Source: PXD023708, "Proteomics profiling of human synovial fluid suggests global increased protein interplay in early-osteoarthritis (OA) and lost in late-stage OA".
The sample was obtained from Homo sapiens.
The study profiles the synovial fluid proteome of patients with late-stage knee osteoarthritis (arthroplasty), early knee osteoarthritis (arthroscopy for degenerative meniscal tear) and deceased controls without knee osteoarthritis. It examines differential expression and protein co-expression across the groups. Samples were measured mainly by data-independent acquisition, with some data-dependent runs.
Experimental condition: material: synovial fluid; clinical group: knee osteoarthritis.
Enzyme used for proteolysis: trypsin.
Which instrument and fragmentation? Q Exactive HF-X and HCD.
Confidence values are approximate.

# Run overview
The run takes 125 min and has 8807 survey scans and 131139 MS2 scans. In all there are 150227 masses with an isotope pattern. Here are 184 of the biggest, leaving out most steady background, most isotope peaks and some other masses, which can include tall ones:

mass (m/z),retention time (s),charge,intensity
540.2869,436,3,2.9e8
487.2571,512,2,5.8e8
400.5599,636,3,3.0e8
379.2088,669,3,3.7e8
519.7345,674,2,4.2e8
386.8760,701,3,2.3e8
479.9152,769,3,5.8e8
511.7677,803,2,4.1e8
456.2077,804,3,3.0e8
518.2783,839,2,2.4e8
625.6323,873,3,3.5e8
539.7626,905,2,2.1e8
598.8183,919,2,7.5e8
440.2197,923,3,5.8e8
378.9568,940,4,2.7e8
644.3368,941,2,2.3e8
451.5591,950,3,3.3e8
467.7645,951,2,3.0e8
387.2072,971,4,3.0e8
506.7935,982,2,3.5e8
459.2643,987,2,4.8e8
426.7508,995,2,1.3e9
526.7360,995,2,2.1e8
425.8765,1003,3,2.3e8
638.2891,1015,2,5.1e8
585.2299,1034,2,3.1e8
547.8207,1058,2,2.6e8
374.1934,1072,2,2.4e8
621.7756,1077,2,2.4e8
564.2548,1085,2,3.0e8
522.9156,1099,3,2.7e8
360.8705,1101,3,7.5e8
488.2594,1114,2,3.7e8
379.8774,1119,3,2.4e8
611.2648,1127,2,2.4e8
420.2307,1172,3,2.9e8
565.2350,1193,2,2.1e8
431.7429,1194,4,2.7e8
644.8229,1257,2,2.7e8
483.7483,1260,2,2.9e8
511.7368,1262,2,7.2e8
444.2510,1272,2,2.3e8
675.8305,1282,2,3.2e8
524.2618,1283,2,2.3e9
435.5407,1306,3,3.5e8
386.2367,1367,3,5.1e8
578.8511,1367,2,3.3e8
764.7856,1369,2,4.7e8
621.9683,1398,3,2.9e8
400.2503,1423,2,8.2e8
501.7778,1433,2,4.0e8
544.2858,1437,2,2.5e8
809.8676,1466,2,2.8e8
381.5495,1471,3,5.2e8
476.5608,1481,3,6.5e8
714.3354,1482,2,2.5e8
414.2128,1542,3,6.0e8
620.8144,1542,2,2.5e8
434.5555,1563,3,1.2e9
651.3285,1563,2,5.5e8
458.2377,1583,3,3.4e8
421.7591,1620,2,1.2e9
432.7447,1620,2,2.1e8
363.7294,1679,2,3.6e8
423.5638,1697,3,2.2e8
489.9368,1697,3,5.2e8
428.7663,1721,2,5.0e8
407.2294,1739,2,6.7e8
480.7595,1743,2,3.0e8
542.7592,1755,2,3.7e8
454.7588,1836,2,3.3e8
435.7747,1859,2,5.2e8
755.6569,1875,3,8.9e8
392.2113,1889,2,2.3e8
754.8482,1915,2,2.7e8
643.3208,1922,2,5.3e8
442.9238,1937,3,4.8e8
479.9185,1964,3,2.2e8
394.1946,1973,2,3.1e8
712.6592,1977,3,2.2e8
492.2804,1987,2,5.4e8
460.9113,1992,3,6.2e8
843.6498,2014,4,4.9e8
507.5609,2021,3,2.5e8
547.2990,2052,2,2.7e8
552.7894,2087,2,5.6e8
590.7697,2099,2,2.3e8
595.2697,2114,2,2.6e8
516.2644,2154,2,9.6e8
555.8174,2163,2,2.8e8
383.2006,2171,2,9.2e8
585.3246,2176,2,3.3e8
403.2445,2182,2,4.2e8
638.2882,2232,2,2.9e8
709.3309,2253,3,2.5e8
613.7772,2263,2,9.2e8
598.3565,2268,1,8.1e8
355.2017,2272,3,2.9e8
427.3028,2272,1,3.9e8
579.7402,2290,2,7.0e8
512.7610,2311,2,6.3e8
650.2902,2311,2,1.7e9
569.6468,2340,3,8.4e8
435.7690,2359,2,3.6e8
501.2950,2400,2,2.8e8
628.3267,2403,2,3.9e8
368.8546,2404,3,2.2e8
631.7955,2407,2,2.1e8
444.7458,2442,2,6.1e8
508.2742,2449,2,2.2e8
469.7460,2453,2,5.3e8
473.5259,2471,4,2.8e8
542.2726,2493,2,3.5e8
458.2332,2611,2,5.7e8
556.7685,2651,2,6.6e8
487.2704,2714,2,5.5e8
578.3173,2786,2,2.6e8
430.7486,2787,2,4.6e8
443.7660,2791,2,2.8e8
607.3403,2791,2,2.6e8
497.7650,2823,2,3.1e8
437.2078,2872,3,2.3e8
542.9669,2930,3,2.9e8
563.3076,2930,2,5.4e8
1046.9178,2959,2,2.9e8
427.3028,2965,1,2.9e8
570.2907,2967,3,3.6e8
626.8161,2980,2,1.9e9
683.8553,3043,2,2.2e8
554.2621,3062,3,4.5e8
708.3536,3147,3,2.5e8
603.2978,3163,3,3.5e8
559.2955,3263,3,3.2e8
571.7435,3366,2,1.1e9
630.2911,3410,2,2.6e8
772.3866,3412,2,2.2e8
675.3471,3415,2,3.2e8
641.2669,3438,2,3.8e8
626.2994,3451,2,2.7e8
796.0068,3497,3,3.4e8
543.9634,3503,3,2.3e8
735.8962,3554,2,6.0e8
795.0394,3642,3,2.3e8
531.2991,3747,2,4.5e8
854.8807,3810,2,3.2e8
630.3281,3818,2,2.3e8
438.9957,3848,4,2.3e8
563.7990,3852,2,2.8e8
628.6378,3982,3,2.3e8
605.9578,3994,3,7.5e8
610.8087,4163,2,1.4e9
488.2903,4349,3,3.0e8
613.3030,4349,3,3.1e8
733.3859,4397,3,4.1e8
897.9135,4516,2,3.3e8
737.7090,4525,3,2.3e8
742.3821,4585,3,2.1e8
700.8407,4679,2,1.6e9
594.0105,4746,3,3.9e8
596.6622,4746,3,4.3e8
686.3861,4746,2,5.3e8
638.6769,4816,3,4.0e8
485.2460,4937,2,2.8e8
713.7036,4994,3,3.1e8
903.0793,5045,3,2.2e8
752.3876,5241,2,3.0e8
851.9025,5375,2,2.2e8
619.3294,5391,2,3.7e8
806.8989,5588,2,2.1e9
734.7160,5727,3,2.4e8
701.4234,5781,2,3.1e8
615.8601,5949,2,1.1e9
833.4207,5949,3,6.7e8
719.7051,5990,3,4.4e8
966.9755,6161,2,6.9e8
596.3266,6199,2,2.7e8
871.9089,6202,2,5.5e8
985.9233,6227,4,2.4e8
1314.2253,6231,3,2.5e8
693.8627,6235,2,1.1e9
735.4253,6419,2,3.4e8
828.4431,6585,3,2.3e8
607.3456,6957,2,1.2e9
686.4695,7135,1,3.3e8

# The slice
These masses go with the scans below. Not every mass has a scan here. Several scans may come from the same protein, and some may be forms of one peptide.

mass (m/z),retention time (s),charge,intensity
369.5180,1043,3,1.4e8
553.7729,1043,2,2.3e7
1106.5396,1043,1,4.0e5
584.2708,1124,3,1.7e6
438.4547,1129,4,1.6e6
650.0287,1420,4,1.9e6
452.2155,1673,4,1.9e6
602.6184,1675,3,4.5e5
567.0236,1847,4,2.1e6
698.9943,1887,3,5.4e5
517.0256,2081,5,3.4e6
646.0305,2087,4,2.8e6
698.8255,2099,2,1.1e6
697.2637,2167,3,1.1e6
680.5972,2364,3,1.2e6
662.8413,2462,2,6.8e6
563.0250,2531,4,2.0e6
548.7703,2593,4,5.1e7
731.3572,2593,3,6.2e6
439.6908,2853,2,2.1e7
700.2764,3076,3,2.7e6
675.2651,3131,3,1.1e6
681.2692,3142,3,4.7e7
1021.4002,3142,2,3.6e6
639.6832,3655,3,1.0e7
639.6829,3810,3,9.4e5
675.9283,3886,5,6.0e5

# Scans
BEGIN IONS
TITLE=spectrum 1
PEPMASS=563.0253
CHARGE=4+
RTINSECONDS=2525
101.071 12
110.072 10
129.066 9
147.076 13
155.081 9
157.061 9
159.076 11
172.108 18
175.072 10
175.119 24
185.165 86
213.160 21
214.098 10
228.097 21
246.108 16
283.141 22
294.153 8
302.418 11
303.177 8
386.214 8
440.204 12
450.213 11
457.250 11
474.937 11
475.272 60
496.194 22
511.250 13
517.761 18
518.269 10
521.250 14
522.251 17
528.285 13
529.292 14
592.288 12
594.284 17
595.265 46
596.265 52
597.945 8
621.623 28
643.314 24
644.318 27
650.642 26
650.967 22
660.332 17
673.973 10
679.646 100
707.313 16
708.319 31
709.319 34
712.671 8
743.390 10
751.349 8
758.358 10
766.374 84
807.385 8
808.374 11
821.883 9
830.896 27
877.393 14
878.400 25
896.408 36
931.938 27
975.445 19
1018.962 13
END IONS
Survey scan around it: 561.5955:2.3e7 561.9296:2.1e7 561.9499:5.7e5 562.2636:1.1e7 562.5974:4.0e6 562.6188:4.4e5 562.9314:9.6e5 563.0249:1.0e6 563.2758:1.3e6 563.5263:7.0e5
Annotation: 175.119 (y1), 517.761 (y8++), 660.332 (y10++), 766.374 (y12++), 511.250 (y12+++), 830.896 (y13++), 896.408 (y14++), 597.945 (y14+++), 931.938 (y15++), 621.623 (y15+++), 975.445 (y16++), 650.642 (y16+++), 1018.962 (y17++), 679.646 (y17+++), 712.671 (y18+++), 213.160 (b2), 821.883 (y13-H2O++), 185.165 (a2), 147.076 (SS-CO internal), 157.061 (SS-H2O internal), 159.076 (SA internal), 175.072 (SS internal), 228.097 (SSA-H2O internal), 246.108 (SSA internal), 101.071 (imm Q), 110.072 (imm H)
Likeliest peptide: IVSSAMEPDREYH[Carbamidomethyl]FGQAVR
Estimated confidence: low, 60%

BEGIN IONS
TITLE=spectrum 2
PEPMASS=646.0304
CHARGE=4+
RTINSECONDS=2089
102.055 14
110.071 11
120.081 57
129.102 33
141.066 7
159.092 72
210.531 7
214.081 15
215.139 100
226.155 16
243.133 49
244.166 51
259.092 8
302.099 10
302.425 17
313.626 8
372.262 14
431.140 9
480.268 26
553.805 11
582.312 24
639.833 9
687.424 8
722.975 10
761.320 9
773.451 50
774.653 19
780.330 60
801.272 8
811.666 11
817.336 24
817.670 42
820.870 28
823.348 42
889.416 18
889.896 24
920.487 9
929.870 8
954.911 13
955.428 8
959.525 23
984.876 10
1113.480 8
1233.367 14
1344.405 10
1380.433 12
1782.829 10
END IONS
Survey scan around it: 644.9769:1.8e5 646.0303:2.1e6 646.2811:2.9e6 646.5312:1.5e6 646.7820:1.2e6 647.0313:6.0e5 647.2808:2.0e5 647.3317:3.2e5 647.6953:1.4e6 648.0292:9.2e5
Annotation: 244.166 (y2), 372.262 (y3), 773.451 (y6), 959.525 (y7), 480.268 (y7++), 553.805 (y8++), 582.312 (y9++), 639.833 (y10++), 820.870 (y13++), 889.416 (y14++), 954.911 (y15++), 722.975 (y17+++), 761.320 (y18+++), 780.330 (y19+++), 823.348 (y20+++), 243.133 (b2), 129.102 (y1-H2O), 226.155 (y2-H2O), 215.139 (a2), 259.092 (EE internal), 302.099 (EGD internal), 431.140 (EGDE internal), 102.055 (imm E), 110.071 (imm H), 120.081 (imm F), 159.092 (imm W)
Likeliest peptide: IEGDEEMHC[Carbamidomethyl]SDDGFWSK[Carbamidomethyl]EKPK
Estimated confidence: low, 60%
Could also be: IEGDEEMHC[Carbamidomethyl]SDDGFWSKEK[Carbamidomethyl]PK - very low, 5%; IEGDEEMHC[Carbamidomethyl]SDDGFWSKE[Carbamidomethyl]KPK - very low, 5%
Positional isomers that this scan does not fully resolve.

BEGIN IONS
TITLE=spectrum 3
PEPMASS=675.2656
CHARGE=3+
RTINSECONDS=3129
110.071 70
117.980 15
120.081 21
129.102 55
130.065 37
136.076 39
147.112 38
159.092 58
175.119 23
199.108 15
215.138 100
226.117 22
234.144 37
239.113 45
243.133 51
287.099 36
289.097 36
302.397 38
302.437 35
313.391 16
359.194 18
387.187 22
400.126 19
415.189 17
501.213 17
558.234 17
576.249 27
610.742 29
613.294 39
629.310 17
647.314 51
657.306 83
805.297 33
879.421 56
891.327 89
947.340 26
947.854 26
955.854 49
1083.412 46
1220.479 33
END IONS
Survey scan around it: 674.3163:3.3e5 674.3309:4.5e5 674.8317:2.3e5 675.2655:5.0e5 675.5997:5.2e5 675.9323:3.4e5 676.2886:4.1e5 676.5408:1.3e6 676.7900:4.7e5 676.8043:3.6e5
Annotation: 147.112 (y1), 234.144 (y2), 1083.412 (y9), 1220.479 (y10), 610.742 (y10++), 805.297 (y13++), 891.327 (y15++), 955.854 (y16++), 243.133 (b2), 415.189 (b4), 129.102 (y1-H2O), 947.340 (y16-NH3++), 215.138 (a2), 387.187 (a4), 110.071 (imm H), 120.081 (imm F), 159.092 (imm W)
Likeliest peptide: IEGDEEMHC[Carbamidomethyl]SD[Dehydrated]DGFWSK
Estimated confidence: very low, 15%
Could also be: IEGDEEMHC[Carbamidomethyl]SDD[Dehydrated]GFWSK - very low, 15%; IEGDEEMHC[Carbamidomethyl]S[Dehydrated]DDGFWSK - very low, 10%
Positional isomers that this scan does not fully resolve.

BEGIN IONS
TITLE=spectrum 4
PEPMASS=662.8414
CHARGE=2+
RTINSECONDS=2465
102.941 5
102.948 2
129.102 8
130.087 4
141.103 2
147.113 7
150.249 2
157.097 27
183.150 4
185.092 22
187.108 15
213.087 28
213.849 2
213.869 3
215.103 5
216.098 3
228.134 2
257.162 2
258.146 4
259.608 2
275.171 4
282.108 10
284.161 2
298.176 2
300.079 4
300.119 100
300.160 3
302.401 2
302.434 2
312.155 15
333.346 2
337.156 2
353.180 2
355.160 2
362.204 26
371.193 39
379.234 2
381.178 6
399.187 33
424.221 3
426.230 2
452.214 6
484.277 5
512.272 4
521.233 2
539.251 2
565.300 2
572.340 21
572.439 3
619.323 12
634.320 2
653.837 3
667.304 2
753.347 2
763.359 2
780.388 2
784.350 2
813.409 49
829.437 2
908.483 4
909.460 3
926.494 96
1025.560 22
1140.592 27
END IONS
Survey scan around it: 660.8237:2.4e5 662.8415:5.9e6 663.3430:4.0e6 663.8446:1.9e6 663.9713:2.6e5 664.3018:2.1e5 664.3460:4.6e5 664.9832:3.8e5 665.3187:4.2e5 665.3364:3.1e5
Annotation: 147.113 (y1), 275.171 (y2), 362.204 (y3), 572.340 (y5), 813.409 (y8), 926.494 (y9), 1025.560 (y10), 1140.592 (y11), 619.323 (y12++), 185.092 (b2), 300.119 (b3), 399.187 (b4), 512.272 (b5), 753.347 (b8), 129.102 (y1-H2O), 130.087 (y1-NH3), 257.162 (y2-H2O), 258.146 (y2-NH3), 908.483 (y9-H2O), 909.460 (y9-NH3), 282.108 (b3-H2O), 381.178 (b4-H2O), 157.097 (a2), 371.193 (a4), 484.277 (a5), 653.837 (parent-H2O++), 187.108 (DV-CO internal), 213.087 (PD internal), 215.103 (DV internal), 216.098 (SQ internal), 298.176 (SPI internal), 312.155 (PDV internal), 355.160 (IN[Ammonia-loss]GS internal)
Likeliest peptide: SPDVIN[Ammonia-loss]GSPISQK
Estimated confidence: moderate, 70%

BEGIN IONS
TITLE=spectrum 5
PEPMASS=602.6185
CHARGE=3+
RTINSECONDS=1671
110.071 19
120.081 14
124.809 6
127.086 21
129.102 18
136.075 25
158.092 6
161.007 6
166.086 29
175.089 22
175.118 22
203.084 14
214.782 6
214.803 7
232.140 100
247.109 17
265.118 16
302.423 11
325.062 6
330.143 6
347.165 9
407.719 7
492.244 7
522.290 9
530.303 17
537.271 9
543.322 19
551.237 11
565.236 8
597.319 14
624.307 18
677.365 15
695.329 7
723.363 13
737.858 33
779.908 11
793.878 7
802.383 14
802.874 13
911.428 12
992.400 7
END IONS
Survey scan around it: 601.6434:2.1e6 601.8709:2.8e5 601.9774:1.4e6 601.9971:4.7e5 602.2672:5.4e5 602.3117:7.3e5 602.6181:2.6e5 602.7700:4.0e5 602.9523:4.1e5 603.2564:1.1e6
Annotation: 175.118 (y1), 530.303 (y5), 677.365 (y6), 407.719 (y7++), 737.858 (y12++), 492.244 (y12+++), 802.383 (y13++), 203.084 (b2), 992.400 (b8), 565.236 (b9++), 158.092 (y1-NH3), 793.878 (y13-NH3++), 175.089 (a2), 110.071 (imm H), 120.081 (imm F), 136.075 (imm Y)
Likeliest peptide: AMEPDREYHFGQAVR
Estimated confidence: high, 90%

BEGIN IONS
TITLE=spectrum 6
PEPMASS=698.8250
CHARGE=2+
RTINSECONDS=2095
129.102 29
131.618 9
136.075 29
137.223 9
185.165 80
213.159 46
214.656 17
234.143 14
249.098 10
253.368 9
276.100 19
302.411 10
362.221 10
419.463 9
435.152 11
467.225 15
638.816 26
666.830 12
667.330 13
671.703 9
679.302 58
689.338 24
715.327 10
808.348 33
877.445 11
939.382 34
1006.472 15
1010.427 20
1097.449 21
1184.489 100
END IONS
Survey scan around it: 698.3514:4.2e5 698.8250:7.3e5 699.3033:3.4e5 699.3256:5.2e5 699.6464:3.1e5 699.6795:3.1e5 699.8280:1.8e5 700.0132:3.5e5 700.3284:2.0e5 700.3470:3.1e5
Annotation: 467.225 (y3), 679.302 (y5), 808.348 (y6), 939.382 (y7), 1010.427 (y8), 1097.449 (y9), 1184.489 (y10), 213.159 (b2), 185.165 (a2), 136.075 (imm Y)
Likeliest peptide: IVSSAMEPDREY
Estimated confidence: very high, 99%

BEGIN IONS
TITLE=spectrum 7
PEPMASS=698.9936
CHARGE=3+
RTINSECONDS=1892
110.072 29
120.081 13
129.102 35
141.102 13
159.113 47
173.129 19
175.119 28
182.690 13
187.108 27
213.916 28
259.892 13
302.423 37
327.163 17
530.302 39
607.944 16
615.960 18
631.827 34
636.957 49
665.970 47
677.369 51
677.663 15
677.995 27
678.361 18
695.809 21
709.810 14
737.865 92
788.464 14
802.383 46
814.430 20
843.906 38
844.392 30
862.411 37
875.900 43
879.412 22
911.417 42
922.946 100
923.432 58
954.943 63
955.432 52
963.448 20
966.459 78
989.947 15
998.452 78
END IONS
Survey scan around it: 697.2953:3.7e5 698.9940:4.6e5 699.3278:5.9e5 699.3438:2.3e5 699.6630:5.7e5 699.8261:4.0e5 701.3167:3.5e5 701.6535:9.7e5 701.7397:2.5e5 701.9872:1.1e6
Against scan 5, the neutral mass is about 289.13 Da heavier. Recurring here: that scan's y1, y5, y6, y12++ and y13++. Shifted by that mass, divided by the ion's charge: scan 5's b9++ to 709.810 (b12++ here).
Annotation: 175.119 (y1), 530.302 (y5), 677.369 (y6), 814.430 (y7), 631.827 (y10++), 737.865 (y12++), 802.383 (y13++), 875.900 (y14++), 911.417 (y15++), 954.943 (y16++), 636.957 (y16+++), 998.452 (y17++), 665.970 (y17+++), 187.108 (b2), 709.810 (b12++), 843.906 (y14-CH4SO++), 966.459 (y17-CH4SO++), 989.947 (y17-NH3++), 327.163 (b4-H2O), 159.113 (a2), 677.663 (parent-CH4SO+++), 110.072 (imm H), 120.081 (imm F), 677.995 (parent-CH4SO+++ 13C)
Likeliest peptide: VSSAM[Oxidation]EPDREYHFGQAVR
Estimated confidence: very high, 99%

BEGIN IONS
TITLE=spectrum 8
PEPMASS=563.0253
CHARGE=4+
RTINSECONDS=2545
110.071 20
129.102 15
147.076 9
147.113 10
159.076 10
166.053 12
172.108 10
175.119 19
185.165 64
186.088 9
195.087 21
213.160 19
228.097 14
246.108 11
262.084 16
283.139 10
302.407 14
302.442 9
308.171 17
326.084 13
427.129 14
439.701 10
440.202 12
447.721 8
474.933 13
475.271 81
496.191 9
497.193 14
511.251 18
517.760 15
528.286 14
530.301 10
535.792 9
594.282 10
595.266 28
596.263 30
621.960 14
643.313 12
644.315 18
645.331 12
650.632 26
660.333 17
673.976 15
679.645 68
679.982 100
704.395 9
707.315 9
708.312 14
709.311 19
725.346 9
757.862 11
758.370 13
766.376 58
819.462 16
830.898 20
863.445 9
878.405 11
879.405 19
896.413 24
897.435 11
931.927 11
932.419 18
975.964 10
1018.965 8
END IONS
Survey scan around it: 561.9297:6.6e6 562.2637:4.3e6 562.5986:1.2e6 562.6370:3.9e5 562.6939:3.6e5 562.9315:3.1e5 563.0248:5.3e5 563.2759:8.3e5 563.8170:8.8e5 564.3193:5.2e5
Annotation: 175.119 (y1), 530.301 (y5), 517.760 (y8++), 660.333 (y10++), 766.376 (y12++), 511.251 (y12+++), 830.898 (y13++), 896.413 (y14++), 931.927 (y15++), 650.632 (y16+++), 1018.965 (y17++), 679.645 (y17+++), 213.160 (b2), 757.862 (y12-NH3++), 185.165 (a2), 228.097 (SSA-H2O internal), 246.108 (SSA internal), 110.071 (imm H), 679.982 (y17+++ 13C), 758.370 (y12-NH3++ 13C)
Likeliest peptide: IVSSAMEPDREYH[Carbamidomethyl]FGQAVR
Estimated confidence: moderate, 65%

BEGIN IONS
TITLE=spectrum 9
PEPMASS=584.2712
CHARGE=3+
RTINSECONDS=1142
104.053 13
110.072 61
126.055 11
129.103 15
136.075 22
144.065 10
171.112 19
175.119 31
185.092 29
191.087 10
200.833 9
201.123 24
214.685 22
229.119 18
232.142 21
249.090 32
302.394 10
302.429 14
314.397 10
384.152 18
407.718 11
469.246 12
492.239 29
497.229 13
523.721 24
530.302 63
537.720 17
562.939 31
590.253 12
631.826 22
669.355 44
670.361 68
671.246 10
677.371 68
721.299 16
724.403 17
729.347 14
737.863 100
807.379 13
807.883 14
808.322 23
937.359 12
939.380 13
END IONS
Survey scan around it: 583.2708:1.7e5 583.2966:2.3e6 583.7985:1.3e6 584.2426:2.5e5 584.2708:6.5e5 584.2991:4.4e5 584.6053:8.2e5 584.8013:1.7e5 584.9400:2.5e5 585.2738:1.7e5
Compared with scan 7, this peptide measures about 344.17 Da lighter. The peaks in common include that scan's y1, y5, y6, y10++ and y12++. Shifted by that mass, divided by the ion's charge: scan 7's b12++ to 537.720 (b8++ here).
Annotation: 175.119 (y1), 530.302 (y5), 677.371 (y6), 407.718 (y7++), 631.826 (y10++), 737.863 (y12++), 937.359 (b7), 537.720 (b8++), 729.347 (y12-NH3++), 249.090 (a2), 562.939 (parent-CH4SO+++), 171.112 (AV internal), 104.053 (imm M), 110.072 (imm H), 136.075 (imm Y)
Likeliest peptide: M[Oxidation]EPDREYHFGQAVR
Estimated confidence: high, 90%

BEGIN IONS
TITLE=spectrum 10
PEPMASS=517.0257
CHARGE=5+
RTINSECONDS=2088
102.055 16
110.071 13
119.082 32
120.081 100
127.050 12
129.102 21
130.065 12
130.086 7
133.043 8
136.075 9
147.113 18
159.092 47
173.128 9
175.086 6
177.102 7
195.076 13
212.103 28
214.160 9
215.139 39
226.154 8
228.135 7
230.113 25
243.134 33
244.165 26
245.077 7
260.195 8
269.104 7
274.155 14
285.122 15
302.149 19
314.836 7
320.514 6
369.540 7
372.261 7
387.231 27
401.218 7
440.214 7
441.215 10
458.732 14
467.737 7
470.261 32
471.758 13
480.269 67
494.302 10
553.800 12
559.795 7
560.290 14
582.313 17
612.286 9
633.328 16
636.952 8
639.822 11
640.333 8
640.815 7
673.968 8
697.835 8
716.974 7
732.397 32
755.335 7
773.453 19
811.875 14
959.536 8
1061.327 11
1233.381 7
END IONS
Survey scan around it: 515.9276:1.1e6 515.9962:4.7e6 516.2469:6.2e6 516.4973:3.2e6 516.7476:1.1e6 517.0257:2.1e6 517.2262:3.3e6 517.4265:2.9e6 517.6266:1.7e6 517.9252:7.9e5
Annotation: 147.113 (y1), 244.165 (y2), 372.261 (y3), 773.453 (y6), 387.231 (y6++), 959.536 (y7), 480.269 (y7++), 320.514 (y7+++), 553.800 (y8++), 369.540 (y8+++), 582.313 (y9++), 639.822 (y10++), 636.952 (y15+++), 243.134 (b2), 129.102 (y1-H2O), 130.086 (y1-NH3), 226.154 (y2-H2O), 471.758 (y7-NH3++), 811.875 (y13-H2O++), 215.139 (a2), 245.077 (DE internal), 269.104 (MH internal), 102.055 (imm E), 110.071 (imm H), 120.081 (imm F), 133.043 (imm C(cam)), 159.092 (imm W)
Likeliest peptide: IEGDEEMHC[Carbamidomethyl]SDDGFWSK[Carbamidomethyl]EKPK
Estimated confidence: low, 60%
Could also be: IEGDEEMHC[Carbamidomethyl]SDDGFWSKE[Carbamidomethyl]KPK - very low, 5%; IEGDEEMHC[Carbamidomethyl]SDDGFWSKEK[Carbamidomethyl]PK - very low, 5%
Positional isomers that this scan does not fully resolve.

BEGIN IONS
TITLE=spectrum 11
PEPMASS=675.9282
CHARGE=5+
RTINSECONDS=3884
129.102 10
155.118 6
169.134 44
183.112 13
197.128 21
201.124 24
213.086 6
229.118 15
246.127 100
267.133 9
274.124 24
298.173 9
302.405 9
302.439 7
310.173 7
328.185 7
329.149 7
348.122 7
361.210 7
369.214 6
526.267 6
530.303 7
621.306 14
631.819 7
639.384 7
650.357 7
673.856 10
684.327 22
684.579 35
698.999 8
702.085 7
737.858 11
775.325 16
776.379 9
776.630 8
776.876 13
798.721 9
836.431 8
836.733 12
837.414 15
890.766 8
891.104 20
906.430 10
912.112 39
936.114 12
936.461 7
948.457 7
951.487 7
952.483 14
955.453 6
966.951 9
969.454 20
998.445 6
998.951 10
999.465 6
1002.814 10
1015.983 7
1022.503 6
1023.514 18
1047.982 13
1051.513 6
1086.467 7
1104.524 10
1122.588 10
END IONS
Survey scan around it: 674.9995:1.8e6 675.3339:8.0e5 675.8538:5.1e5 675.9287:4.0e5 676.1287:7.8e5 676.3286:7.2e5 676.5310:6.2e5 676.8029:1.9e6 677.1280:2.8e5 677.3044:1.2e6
Compared with scan 7, this peptide measures about 1280.65 Da heavier. Shared peaks include that scan's y5, y10++, y12++ and y17++.
Annotation: 530.303 (y5), 631.819 (y10++), 737.858 (y12++), 998.445 (y17++), 1047.982 (y18++), 698.999 (y18+++), 1104.524 (y19++), 836.733 (y22+++), 912.112 (y24+++), 969.454 (y26+++), 621.306 (y28^5), 274.124 (b2), 1015.983 (y18-CH4SO++), 246.127 (a2), 298.173 (PVT internal), 348.122 (AM[Oxidation]E internal), 369.214 (PVTA internal), 998.951 (y17++ 13C)
Likeliest peptide: C[Carbamidomethyl]LPVTAPEN[Deamidated]GKIVSSAM[Oxidation]EPDREYHFGQAVR
Estimated confidence: moderate, 75%

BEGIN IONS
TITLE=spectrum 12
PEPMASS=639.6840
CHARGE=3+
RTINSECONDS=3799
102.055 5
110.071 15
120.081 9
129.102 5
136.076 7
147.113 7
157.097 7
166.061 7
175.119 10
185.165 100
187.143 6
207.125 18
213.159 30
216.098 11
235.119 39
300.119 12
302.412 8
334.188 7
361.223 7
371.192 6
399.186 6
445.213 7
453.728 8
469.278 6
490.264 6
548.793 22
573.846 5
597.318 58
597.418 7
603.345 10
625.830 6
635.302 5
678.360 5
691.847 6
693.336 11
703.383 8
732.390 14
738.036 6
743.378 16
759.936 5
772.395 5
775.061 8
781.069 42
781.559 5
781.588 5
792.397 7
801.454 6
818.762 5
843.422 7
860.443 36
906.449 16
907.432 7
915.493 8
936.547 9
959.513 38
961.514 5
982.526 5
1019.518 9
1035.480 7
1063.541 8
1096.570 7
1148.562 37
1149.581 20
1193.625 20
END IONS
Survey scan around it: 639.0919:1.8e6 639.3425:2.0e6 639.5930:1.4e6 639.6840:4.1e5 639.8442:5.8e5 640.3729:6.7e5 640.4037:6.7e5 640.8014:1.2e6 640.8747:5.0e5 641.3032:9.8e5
Annotation: 147.113 (y1), 469.278 (y7++), 703.383 (y12++), 759.936 (y13++), 915.493 (y16++), 300.119 (b3), 399.186 (b4), 129.102 (y1-H2O), 157.097 (a2), 371.192 (a4), 136.076 (imm Y)
Likeliest peptide: SPDVINGSPISQK[Carboxymethyl]IIYK
Estimated confidence: very low, 35%

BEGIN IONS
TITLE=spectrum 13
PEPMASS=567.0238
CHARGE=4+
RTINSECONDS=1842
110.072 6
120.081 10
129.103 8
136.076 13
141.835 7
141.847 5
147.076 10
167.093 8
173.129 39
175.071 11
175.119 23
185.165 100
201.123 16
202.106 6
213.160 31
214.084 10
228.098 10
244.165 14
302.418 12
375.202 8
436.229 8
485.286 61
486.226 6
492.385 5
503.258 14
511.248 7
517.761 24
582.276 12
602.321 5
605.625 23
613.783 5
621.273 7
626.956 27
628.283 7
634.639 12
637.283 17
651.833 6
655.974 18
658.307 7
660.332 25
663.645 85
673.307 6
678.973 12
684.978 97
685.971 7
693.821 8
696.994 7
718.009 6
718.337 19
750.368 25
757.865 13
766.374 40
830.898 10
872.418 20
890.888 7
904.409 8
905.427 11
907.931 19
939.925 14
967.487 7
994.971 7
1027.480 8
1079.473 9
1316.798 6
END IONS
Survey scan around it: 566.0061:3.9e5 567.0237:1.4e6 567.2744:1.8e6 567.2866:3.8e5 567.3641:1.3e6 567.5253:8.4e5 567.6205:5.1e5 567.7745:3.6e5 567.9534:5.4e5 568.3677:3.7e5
Annotation: 175.119 (y1), 436.229 (y7++), 517.761 (y8++), 582.276 (y9++), 660.332 (y10++), 766.374 (y12++), 511.248 (y12+++), 830.898 (y13++), 904.409 (y14++), 939.925 (y15++), 626.956 (y15+++), 655.974 (y16+++), 684.978 (y17+++), 718.009 (y18+++), 213.160 (b2), 651.833 (y10-NH3++), 757.865 (y12-NH3++), 872.418 (y14-CH4SO++), 907.931 (y15-CH4SO++), 185.165 (a2), 147.076 (SS-CO internal), 175.071 (SS internal), 110.072 (imm H), 120.081 (imm F), 136.076 (imm Y)
Likeliest peptide: IVSSAM[Oxidation]EPDREYH[Carbamidomethyl]FGQAVR
Estimated confidence: moderate, 65%

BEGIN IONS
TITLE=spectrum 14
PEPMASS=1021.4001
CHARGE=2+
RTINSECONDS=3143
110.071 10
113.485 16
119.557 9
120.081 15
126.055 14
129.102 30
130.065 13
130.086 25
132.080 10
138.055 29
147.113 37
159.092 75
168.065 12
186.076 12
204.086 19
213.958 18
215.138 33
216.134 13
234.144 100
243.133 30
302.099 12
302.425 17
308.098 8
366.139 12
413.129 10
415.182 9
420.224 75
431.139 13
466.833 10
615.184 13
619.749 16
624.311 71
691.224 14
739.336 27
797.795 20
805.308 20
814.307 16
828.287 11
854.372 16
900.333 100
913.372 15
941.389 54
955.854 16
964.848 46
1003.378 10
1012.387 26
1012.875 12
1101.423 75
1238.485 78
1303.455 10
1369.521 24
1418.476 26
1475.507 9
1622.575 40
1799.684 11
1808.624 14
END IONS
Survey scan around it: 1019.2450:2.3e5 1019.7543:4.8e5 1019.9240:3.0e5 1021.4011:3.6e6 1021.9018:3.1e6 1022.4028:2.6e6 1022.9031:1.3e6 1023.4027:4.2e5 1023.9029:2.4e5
Annotation: 147.113 (y1), 234.144 (y2), 420.224 (y3), 624.311 (y5), 739.336 (y6), 854.372 (y7), 941.389 (y8), 1101.423 (y9), 1238.485 (y10), 619.749 (y10++), 1369.521 (y11), 814.307 (y13++), 1799.684 (y15), 900.333 (y15++), 964.848 (y16++), 243.133 (b2), 415.182 (b4), 1303.455 (b11), 1418.476 (b12), 1475.507 (b13), 1622.575 (b14), 1808.624 (b15), 129.102 (y1-H2O), 130.086 (y1-NH3), 216.134 (y2-H2O), 805.308 (y13-H2O++), 955.854 (y16-H2O++), 215.138 (a2), 1012.387 (parent-H2O++), 1012.875 (parent-NH3++), 302.099 (EGD internal), 431.139 (EGDE internal), 110.071 (imm H), 120.081 (imm F), 159.092 (imm W)
Likeliest peptide: IEGDEEMHC[Carbamidomethyl]SDDGFWSK
Estimated confidence: very high, 99%

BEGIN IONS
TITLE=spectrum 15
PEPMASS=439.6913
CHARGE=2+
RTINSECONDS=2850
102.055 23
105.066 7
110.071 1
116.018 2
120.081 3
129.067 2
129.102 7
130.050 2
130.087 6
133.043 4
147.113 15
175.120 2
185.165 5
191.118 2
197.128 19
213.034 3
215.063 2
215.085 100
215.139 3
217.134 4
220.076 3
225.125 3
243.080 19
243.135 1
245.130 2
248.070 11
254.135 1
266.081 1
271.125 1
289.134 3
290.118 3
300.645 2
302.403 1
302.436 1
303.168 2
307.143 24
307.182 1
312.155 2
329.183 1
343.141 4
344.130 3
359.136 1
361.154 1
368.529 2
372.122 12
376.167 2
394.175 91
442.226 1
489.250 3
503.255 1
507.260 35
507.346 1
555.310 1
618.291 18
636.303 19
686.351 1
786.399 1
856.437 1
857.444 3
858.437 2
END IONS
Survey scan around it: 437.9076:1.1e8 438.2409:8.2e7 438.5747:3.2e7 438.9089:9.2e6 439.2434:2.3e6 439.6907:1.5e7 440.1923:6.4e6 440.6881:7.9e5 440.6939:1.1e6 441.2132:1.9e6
Annotation: 147.113 (y1), 307.143 (y2), 394.175 (y3), 507.260 (y4), 254.135 (y4++), 636.303 (y5), 243.080 (b2), 372.122 (b3), 129.102 (y1-H2O), 130.087 (y1-NH3), 289.134 (y2-H2O), 290.118 (y2-NH3), 376.167 (y3-H2O), 489.250 (y4-H2O), 245.130 (y4-H2O++), 618.291 (y5-H2O), 116.018 (a1), 215.085 (a2), 344.130 (a3), 215.139 (EI-CO internal), 220.076 (SC[Carbamidomethyl]-CO internal), 225.125 (EI-H2O internal), 243.135 (EI internal), 248.070 (SC[Carbamidomethyl] internal), 343.141 (ISC[Carbamidomethyl]-H2O internal), 361.154 (ISC[Carbamidomethyl] internal), 102.055 (imm E), 133.043 (imm C(cam))
Likeliest peptide: C[Pyro-carbamidomethyl]VEISC[Carbamidomethyl]K
Estimated confidence: moderate, 75%

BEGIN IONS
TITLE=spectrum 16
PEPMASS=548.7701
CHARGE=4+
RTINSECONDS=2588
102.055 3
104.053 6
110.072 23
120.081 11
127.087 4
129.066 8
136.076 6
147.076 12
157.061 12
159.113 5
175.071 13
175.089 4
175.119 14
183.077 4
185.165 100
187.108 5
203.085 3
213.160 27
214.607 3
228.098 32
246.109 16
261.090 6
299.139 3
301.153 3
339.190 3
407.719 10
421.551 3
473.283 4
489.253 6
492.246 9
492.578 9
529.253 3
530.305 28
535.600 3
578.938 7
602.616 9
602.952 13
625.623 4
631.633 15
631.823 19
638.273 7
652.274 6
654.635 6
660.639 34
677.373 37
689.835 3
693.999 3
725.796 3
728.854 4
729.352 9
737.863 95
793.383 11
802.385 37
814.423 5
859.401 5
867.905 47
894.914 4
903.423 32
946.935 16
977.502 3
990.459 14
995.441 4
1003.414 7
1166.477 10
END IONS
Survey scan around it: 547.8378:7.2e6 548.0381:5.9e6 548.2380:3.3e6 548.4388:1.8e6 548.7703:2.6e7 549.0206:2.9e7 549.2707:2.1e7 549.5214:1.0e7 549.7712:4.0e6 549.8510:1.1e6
Compared with scan 5, the neutral mass is about 386.22 Da heavier. The peaks in common include that scan's y1, y5, y6, y7++, y12++, y12+++ and y13++.
Annotation: 175.119 (y1), 473.283 (y4), 530.305 (y5), 677.373 (y6), 339.190 (y6++), 407.719 (y7++), 977.502 (y8), 489.253 (y8++), 631.823 (y10++), 421.551 (y10+++), 737.863 (y12++), 492.246 (y12+++), 802.385 (y13++), 867.905 (y14++), 578.938 (y14+++), 903.423 (y15++), 602.616 (y15+++), 946.935 (y16++), 631.633 (y16+++), 990.459 (y17++), 660.639 (y17+++), 213.160 (b2), 728.854 (y12-H2O++), 729.352 (y12-NH3++), 793.383 (y13-H2O++), 894.914 (y15-NH3++), 185.165 (a2), 147.076 (SS-CO internal), 157.061 (SS-H2O internal), 159.113 (VS-CO internal), 175.071 (SS internal), 175.089 (AM-CO internal), 187.108 (VS internal), 203.085 (AM internal), 228.098 (SSA-H2O internal), 246.109 (SSA internal), 261.090 (ME internal), 102.055 (imm E), 104.053 (imm M), 110.072 (imm H), 120.081 (imm F), 136.076 (imm Y), 492.578 (y12+++ 13C), 602.952 (y15+++ 13C)
Likeliest peptide: IVSSAMEPDREYHFGQAVR
Estimated confidence: very high, 99%

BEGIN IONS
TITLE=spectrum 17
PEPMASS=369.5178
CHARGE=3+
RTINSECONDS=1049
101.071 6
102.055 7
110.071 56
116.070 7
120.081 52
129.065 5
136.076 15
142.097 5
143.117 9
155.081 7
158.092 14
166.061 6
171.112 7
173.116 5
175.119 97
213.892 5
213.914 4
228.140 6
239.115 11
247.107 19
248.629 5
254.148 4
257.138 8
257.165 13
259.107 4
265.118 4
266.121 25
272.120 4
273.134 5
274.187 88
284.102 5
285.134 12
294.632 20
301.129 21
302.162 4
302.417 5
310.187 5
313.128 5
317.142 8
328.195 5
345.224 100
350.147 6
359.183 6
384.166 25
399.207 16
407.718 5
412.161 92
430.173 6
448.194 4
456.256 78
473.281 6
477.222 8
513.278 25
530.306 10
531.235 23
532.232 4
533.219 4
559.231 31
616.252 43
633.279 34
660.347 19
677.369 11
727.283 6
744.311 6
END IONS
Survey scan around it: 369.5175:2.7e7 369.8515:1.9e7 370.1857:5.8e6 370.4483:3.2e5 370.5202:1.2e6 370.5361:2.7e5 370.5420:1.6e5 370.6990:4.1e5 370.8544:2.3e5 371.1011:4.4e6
Relative to scan 5, this peptide measures about 699.30 Da lighter. Shared peaks include scan 5's y1, y5, y6 and y7++.
Annotation: 175.119 (y1), 274.187 (y2), 345.224 (y3), 173.116 (y3++), 473.281 (y4), 530.306 (y5), 677.369 (y6), 407.718 (y7++), 430.173 (b3), 158.092 (y1-NH3), 257.165 (y2-NH3), 328.195 (y3-NH3), 456.256 (y4-NH3), 513.278 (y5-NH3), 257.138 (y5-NH3++), 660.347 (y6-NH3), 399.207 (y7-NH3++), 412.161 (b3-H2O), 559.231 (b4-H2O), 616.252 (b5-H2O), 744.311 (b6-H2O), 102.055 (a1), 265.118 (a2), 143.117 (AV-CO internal), 171.112 (AV internal), 273.134 (YH-CO internal), 285.134 (HF internal), 301.129 (YH internal), 448.194 (YHF internal), 101.071 (imm Q), 110.071 (imm H), 120.081 (imm F), 136.076 (imm Y)
Likeliest peptide: EYHFGQAVR
Estimated confidence: very high, 99%

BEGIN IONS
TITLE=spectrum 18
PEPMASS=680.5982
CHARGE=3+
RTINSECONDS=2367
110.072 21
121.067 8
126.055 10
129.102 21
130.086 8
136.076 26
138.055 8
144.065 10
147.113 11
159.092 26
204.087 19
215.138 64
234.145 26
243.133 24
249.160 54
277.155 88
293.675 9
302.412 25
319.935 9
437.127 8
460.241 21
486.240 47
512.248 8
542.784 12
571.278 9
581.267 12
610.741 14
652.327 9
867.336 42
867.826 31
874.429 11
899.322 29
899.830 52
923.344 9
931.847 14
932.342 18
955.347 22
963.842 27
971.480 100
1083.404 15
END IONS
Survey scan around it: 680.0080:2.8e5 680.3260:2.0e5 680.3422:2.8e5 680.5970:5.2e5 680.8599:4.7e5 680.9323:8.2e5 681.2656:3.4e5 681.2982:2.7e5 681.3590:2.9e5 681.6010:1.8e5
Annotation: 147.113 (y1), 234.145 (y2), 1083.404 (y9), 610.741 (y10++), 899.322 (y15++), 963.842 (y16++), 243.133 (b2), 129.102 (y1-H2O), 130.086 (y1-NH3), 931.847 (y16-CH4SO++), 955.347 (y16-NH3++), 215.138 (a2), 110.072 (imm H), 159.092 (imm W), 899.830 (y15++ 13C), 932.342 (y16-CH4SO++ 13C)
Likeliest peptide: IEGDEEM[Oxidation]HC[Carbamidomethyl]SD[Dehydrated]DGFWSK
Estimated confidence: very low, 15%
Could also be: IEGDEEM[Oxidation]HC[Carbamidomethyl]SDD[Dehydrated]GFWSK - very low, 15%; IEGDEEM[Oxidation]HC[Carbamidomethyl]S[Dehydrated]DDGFWSK - very low, 10%
Positional isomers that this scan does not fully resolve.

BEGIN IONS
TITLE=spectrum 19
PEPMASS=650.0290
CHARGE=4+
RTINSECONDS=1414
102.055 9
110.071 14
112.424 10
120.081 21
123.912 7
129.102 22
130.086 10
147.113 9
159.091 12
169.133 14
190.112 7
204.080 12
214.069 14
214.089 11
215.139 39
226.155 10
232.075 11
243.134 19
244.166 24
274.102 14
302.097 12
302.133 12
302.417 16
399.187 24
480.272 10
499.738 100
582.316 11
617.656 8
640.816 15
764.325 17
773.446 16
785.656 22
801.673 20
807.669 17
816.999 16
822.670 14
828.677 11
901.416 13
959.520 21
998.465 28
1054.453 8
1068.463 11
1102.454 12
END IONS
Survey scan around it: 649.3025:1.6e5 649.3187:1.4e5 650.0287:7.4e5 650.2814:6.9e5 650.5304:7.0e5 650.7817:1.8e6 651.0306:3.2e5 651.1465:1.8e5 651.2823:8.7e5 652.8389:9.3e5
Annotation: 147.113 (y1), 244.166 (y2), 773.446 (y6), 959.520 (y7), 480.272 (y7++), 582.316 (y9++), 785.656 (y19+++), 828.677 (y20+++), 243.134 (b2), 129.102 (y1-H2O), 130.086 (y1-NH3), 226.155 (y2-H2O), 215.139 (a2), 302.097 (EGD internal), 102.055 (imm E), 110.071 (imm H), 120.081 (imm F), 159.091 (imm W)
Likeliest peptide: IEGDEEM[Oxidation]HC[Carbamidomethyl]SDDGFWSK[Carbamidomethyl]EKPK
Estimated confidence: very low, 20%
Could also be: IEGDEEM[Oxidation]HC[Carbamidomethyl]SDDGFWSKEK[Carbamidomethyl]PK - very low, 20%
Positional isomers that this scan does not fully resolve.

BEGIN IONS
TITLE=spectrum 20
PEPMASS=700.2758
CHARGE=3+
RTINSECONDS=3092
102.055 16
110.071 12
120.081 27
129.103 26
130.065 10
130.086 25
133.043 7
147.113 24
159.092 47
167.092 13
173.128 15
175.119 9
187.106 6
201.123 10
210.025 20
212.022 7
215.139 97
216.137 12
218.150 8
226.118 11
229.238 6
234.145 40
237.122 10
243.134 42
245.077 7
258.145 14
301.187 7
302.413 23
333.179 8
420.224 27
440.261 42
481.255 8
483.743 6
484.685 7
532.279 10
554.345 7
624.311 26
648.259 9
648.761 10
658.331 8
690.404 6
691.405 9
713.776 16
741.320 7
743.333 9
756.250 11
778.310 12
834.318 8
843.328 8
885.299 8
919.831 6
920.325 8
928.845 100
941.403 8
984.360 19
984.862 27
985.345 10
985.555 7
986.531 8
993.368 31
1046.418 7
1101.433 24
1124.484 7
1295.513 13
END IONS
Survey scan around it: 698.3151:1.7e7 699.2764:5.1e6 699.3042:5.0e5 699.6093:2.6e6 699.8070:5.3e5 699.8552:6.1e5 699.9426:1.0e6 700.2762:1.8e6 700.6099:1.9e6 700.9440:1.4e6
Relative to scan 14, the neutral mass is about 57.02 Da heavier. The peaks in common include scan 14's b2, y1, y2, y3, y5, y8 and y9. Moved by the same mass, divided by the ion's charge: that scan's y10 to 1295.513, y10++ to 648.259, y15++ to 928.845, y16++ to 993.368.
Annotation: 147.113 (y1), 234.145 (y2), 420.224 (y3), 624.311 (y5), 941.403 (y8), 1101.433 (y9), 1295.513 (y10), 648.259 (y10++), 713.776 (y11++), 778.310 (y12++), 928.845 (y15++), 993.368 (y16++), 243.134 (b2), 129.103 (y1-H2O), 130.086 (y1-NH3), 216.137 (y2-H2O), 834.318 (y13-NH3++), 919.831 (y15-H2O++), 920.325 (y15-NH3++), 984.360 (y16-H2O++), 984.862 (y16-NH3++), 215.139 (a2), 245.077 (DE internal), 102.055 (imm E), 110.071 (imm H), 120.081 (imm F), 133.043 (imm C(cam)), 159.092 (imm W), 648.761 (y10++ 13C)
Likeliest peptide: IEGDEEMH[Carbamidomethyl]C[Carbamidomethyl]SDDGFWSK
Estimated confidence: high, 90%

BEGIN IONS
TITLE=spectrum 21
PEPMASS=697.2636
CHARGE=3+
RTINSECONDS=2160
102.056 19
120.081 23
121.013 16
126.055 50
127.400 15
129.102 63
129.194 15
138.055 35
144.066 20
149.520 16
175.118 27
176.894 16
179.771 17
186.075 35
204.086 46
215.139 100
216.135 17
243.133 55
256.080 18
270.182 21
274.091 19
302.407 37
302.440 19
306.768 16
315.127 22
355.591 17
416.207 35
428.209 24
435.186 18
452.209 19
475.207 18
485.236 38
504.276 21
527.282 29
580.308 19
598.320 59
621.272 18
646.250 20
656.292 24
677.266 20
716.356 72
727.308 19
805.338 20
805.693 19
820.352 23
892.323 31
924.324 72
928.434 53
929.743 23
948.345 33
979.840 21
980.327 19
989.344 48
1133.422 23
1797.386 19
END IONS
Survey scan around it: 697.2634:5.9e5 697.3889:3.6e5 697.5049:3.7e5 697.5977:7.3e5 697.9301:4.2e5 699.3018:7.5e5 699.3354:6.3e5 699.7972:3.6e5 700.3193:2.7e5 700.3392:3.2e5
Annotation: 452.209 (y3), 656.292 (y5), 1133.422 (y9), 924.324 (y15++), 243.133 (b2), 129.102 (y1-H2O), 216.135 (y2-H2O), 435.186 (y3-NH3), 892.323 (y15-CH4SO++), 979.840 (y16-H2O++), 980.327 (y16-NH3++), 215.139 (a2), 102.056 (imm E), 120.081 (imm F)
Likeliest peptide: IEGDEEM[Oxidation]HC[Carbamidomethyl]SDDGFW[Dioxidation]SK
Estimated confidence: low, 40%

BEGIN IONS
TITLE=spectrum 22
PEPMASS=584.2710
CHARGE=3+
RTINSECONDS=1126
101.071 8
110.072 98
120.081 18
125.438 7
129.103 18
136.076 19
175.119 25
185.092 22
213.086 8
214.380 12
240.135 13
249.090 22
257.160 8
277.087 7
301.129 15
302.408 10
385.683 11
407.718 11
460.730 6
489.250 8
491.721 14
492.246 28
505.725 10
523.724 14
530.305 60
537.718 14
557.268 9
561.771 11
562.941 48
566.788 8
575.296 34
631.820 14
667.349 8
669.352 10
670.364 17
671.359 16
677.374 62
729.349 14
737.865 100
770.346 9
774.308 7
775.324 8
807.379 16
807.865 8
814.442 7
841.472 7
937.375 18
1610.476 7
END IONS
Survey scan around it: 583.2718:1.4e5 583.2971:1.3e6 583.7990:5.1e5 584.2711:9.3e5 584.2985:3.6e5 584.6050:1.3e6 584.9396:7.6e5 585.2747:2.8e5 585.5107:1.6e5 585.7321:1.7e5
Same precursor as scan 9 and at about the same time. Recurring here: scan 9's b7, b8++, y1, y5, y6, y7++, y10++ and y12++.
Annotation: 175.119 (y1), 530.305 (y5), 677.374 (y6), 814.442 (y7), 407.718 (y7++), 489.250 (y8++), 631.820 (y10++), 737.865 (y12++), 492.246 (y12+++), 277.087 (b2), 774.308 (b6), 937.375 (b7), 537.718 (b8++), 257.160 (y2-NH3), 729.349 (y12-NH3++), 213.086 (b2-CH4SO), 249.090 (a2), 562.941 (parent-CH4SO+++), 301.129 (YH internal), 101.071 (imm Q), 110.072 (imm H), 120.081 (imm F), 136.076 (imm Y)
Likeliest peptide: M[Oxidation]EPDREYHFGQAVR
Estimated confidence: very high, 99%

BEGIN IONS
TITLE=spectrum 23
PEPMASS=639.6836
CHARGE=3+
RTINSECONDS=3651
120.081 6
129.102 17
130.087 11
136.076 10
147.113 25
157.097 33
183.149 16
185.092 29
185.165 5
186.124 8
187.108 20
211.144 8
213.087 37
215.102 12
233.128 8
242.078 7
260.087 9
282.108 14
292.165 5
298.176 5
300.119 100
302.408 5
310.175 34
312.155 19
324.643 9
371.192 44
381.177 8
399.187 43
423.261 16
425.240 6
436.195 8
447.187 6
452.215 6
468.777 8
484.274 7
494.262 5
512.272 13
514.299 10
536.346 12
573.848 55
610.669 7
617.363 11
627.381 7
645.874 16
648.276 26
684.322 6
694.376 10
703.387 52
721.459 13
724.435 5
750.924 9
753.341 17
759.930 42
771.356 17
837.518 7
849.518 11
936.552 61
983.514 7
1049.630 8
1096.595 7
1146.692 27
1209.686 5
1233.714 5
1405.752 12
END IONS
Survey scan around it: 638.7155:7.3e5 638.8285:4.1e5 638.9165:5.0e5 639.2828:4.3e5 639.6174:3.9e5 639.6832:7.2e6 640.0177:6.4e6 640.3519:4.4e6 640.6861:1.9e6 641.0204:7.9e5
Annotation: no ion series assigned
Likeliest peptide: unassigned

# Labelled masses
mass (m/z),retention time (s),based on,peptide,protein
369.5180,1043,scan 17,EYHFGQAVR,CFH
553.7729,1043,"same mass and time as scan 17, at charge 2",EYHFGQAVR,CFH
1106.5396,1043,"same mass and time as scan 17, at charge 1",EYHFGQAVR,CFH
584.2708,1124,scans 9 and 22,M[Oxidation]EPDREYHFGQAVR,CFH
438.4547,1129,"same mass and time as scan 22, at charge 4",M[Oxidation]EPDREYHFGQAVR,CFH
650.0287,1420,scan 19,IEGDEEM[Oxidation]HC[Carbamidomethyl]SDDGFWSK[Carbamidomethyl]EKPK (only a guess),"CFH, if the peptide is right"
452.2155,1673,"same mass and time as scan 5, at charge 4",AMEPDREYHFGQAVR,CFH
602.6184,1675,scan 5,AMEPDREYHFGQAVR,CFH
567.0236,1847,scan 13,IVSSAM[Oxidation]EPDREYH[Carbamidomethyl]FGQAVR (uncertain),"CFH, if the peptide is right"
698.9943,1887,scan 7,VSSAM[Oxidation]EPDREYHFGQAVR,CFH
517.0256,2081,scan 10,IEGDEEMHC[Carbamidomethyl]SDDGFWSK[Carbamidomethyl]EKPK (uncertain),"CFH, if the peptide is right"
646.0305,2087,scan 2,IEGDEEMHC[Carbamidomethyl]SDDGFWSK[Carbamidomethyl]EKPK (uncertain),"CFH, if the peptide is right"
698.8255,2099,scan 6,IVSSAMEPDREY,CFH
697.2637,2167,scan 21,IEGDEEM[Oxidation]HC[Carbamidomethyl]SDDGFW[Dioxidation]SK (only a guess),"CFH, if the peptide is right"
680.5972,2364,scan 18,IEGDEEM[Oxidation]HC[Carbamidomethyl]SD[Dehydrated]DGFWSK (only a guess),"CFH, if the peptide is right"
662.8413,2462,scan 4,SPDVIN[Ammonia-loss]GSPISQK (uncertain),"CFH, if the peptide is right"
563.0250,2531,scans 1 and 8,IVSSAMEPDREYH[Carbamidomethyl]FGQAVR (uncertain),"CFH, if the peptide is right"
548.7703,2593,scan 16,IVSSAMEPDREYHFGQAVR,CFH
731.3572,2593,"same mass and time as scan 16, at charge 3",IVSSAMEPDREYHFGQAVR,CFH
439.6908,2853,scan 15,C[Pyro-carbamidomethyl]VEISC[Carbamidomethyl]K (uncertain),"CFH, if the peptide is right"
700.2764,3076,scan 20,IEGDEEMH[Carbamidomethyl]C[Carbamidomethyl]SDDGFWSK,CFH
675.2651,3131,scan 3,IEGDEEMHC[Carbamidomethyl]SD[Dehydrated]DGFWSK (only a guess),"CFH, if the peptide is right"
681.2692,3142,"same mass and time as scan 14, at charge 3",IEGDEEMHC[Carbamidomethyl]SDDGFWSK,CFH
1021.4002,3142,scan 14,IEGDEEMHC[Carbamidomethyl]SDDGFWSK,CFH
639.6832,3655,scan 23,unlabelled,-
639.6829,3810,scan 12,SPDVINGSPISQK[Carboxymethyl]IIYK (only a guess),"CFH, if the peptide is right"
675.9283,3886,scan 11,C[Carbamidomethyl]LPVTAPEN[Deamidated]GKIVSSAM[Oxidation]EPDREYHFGQAVR (uncertain),"CFH, if the peptide is right"

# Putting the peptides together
- Scans 5, 6, 7, 9, 14, 16, 17, 20 and 22: 7 peptides of Complement factor H (CFH, P08603). These scans cover residues 157-175 and 184-200 of its 1231 residues. Scans 1, 2, 3, 4, 8, 10, 11, 12, 13, 15, 18, 19 and 21 may belong here too.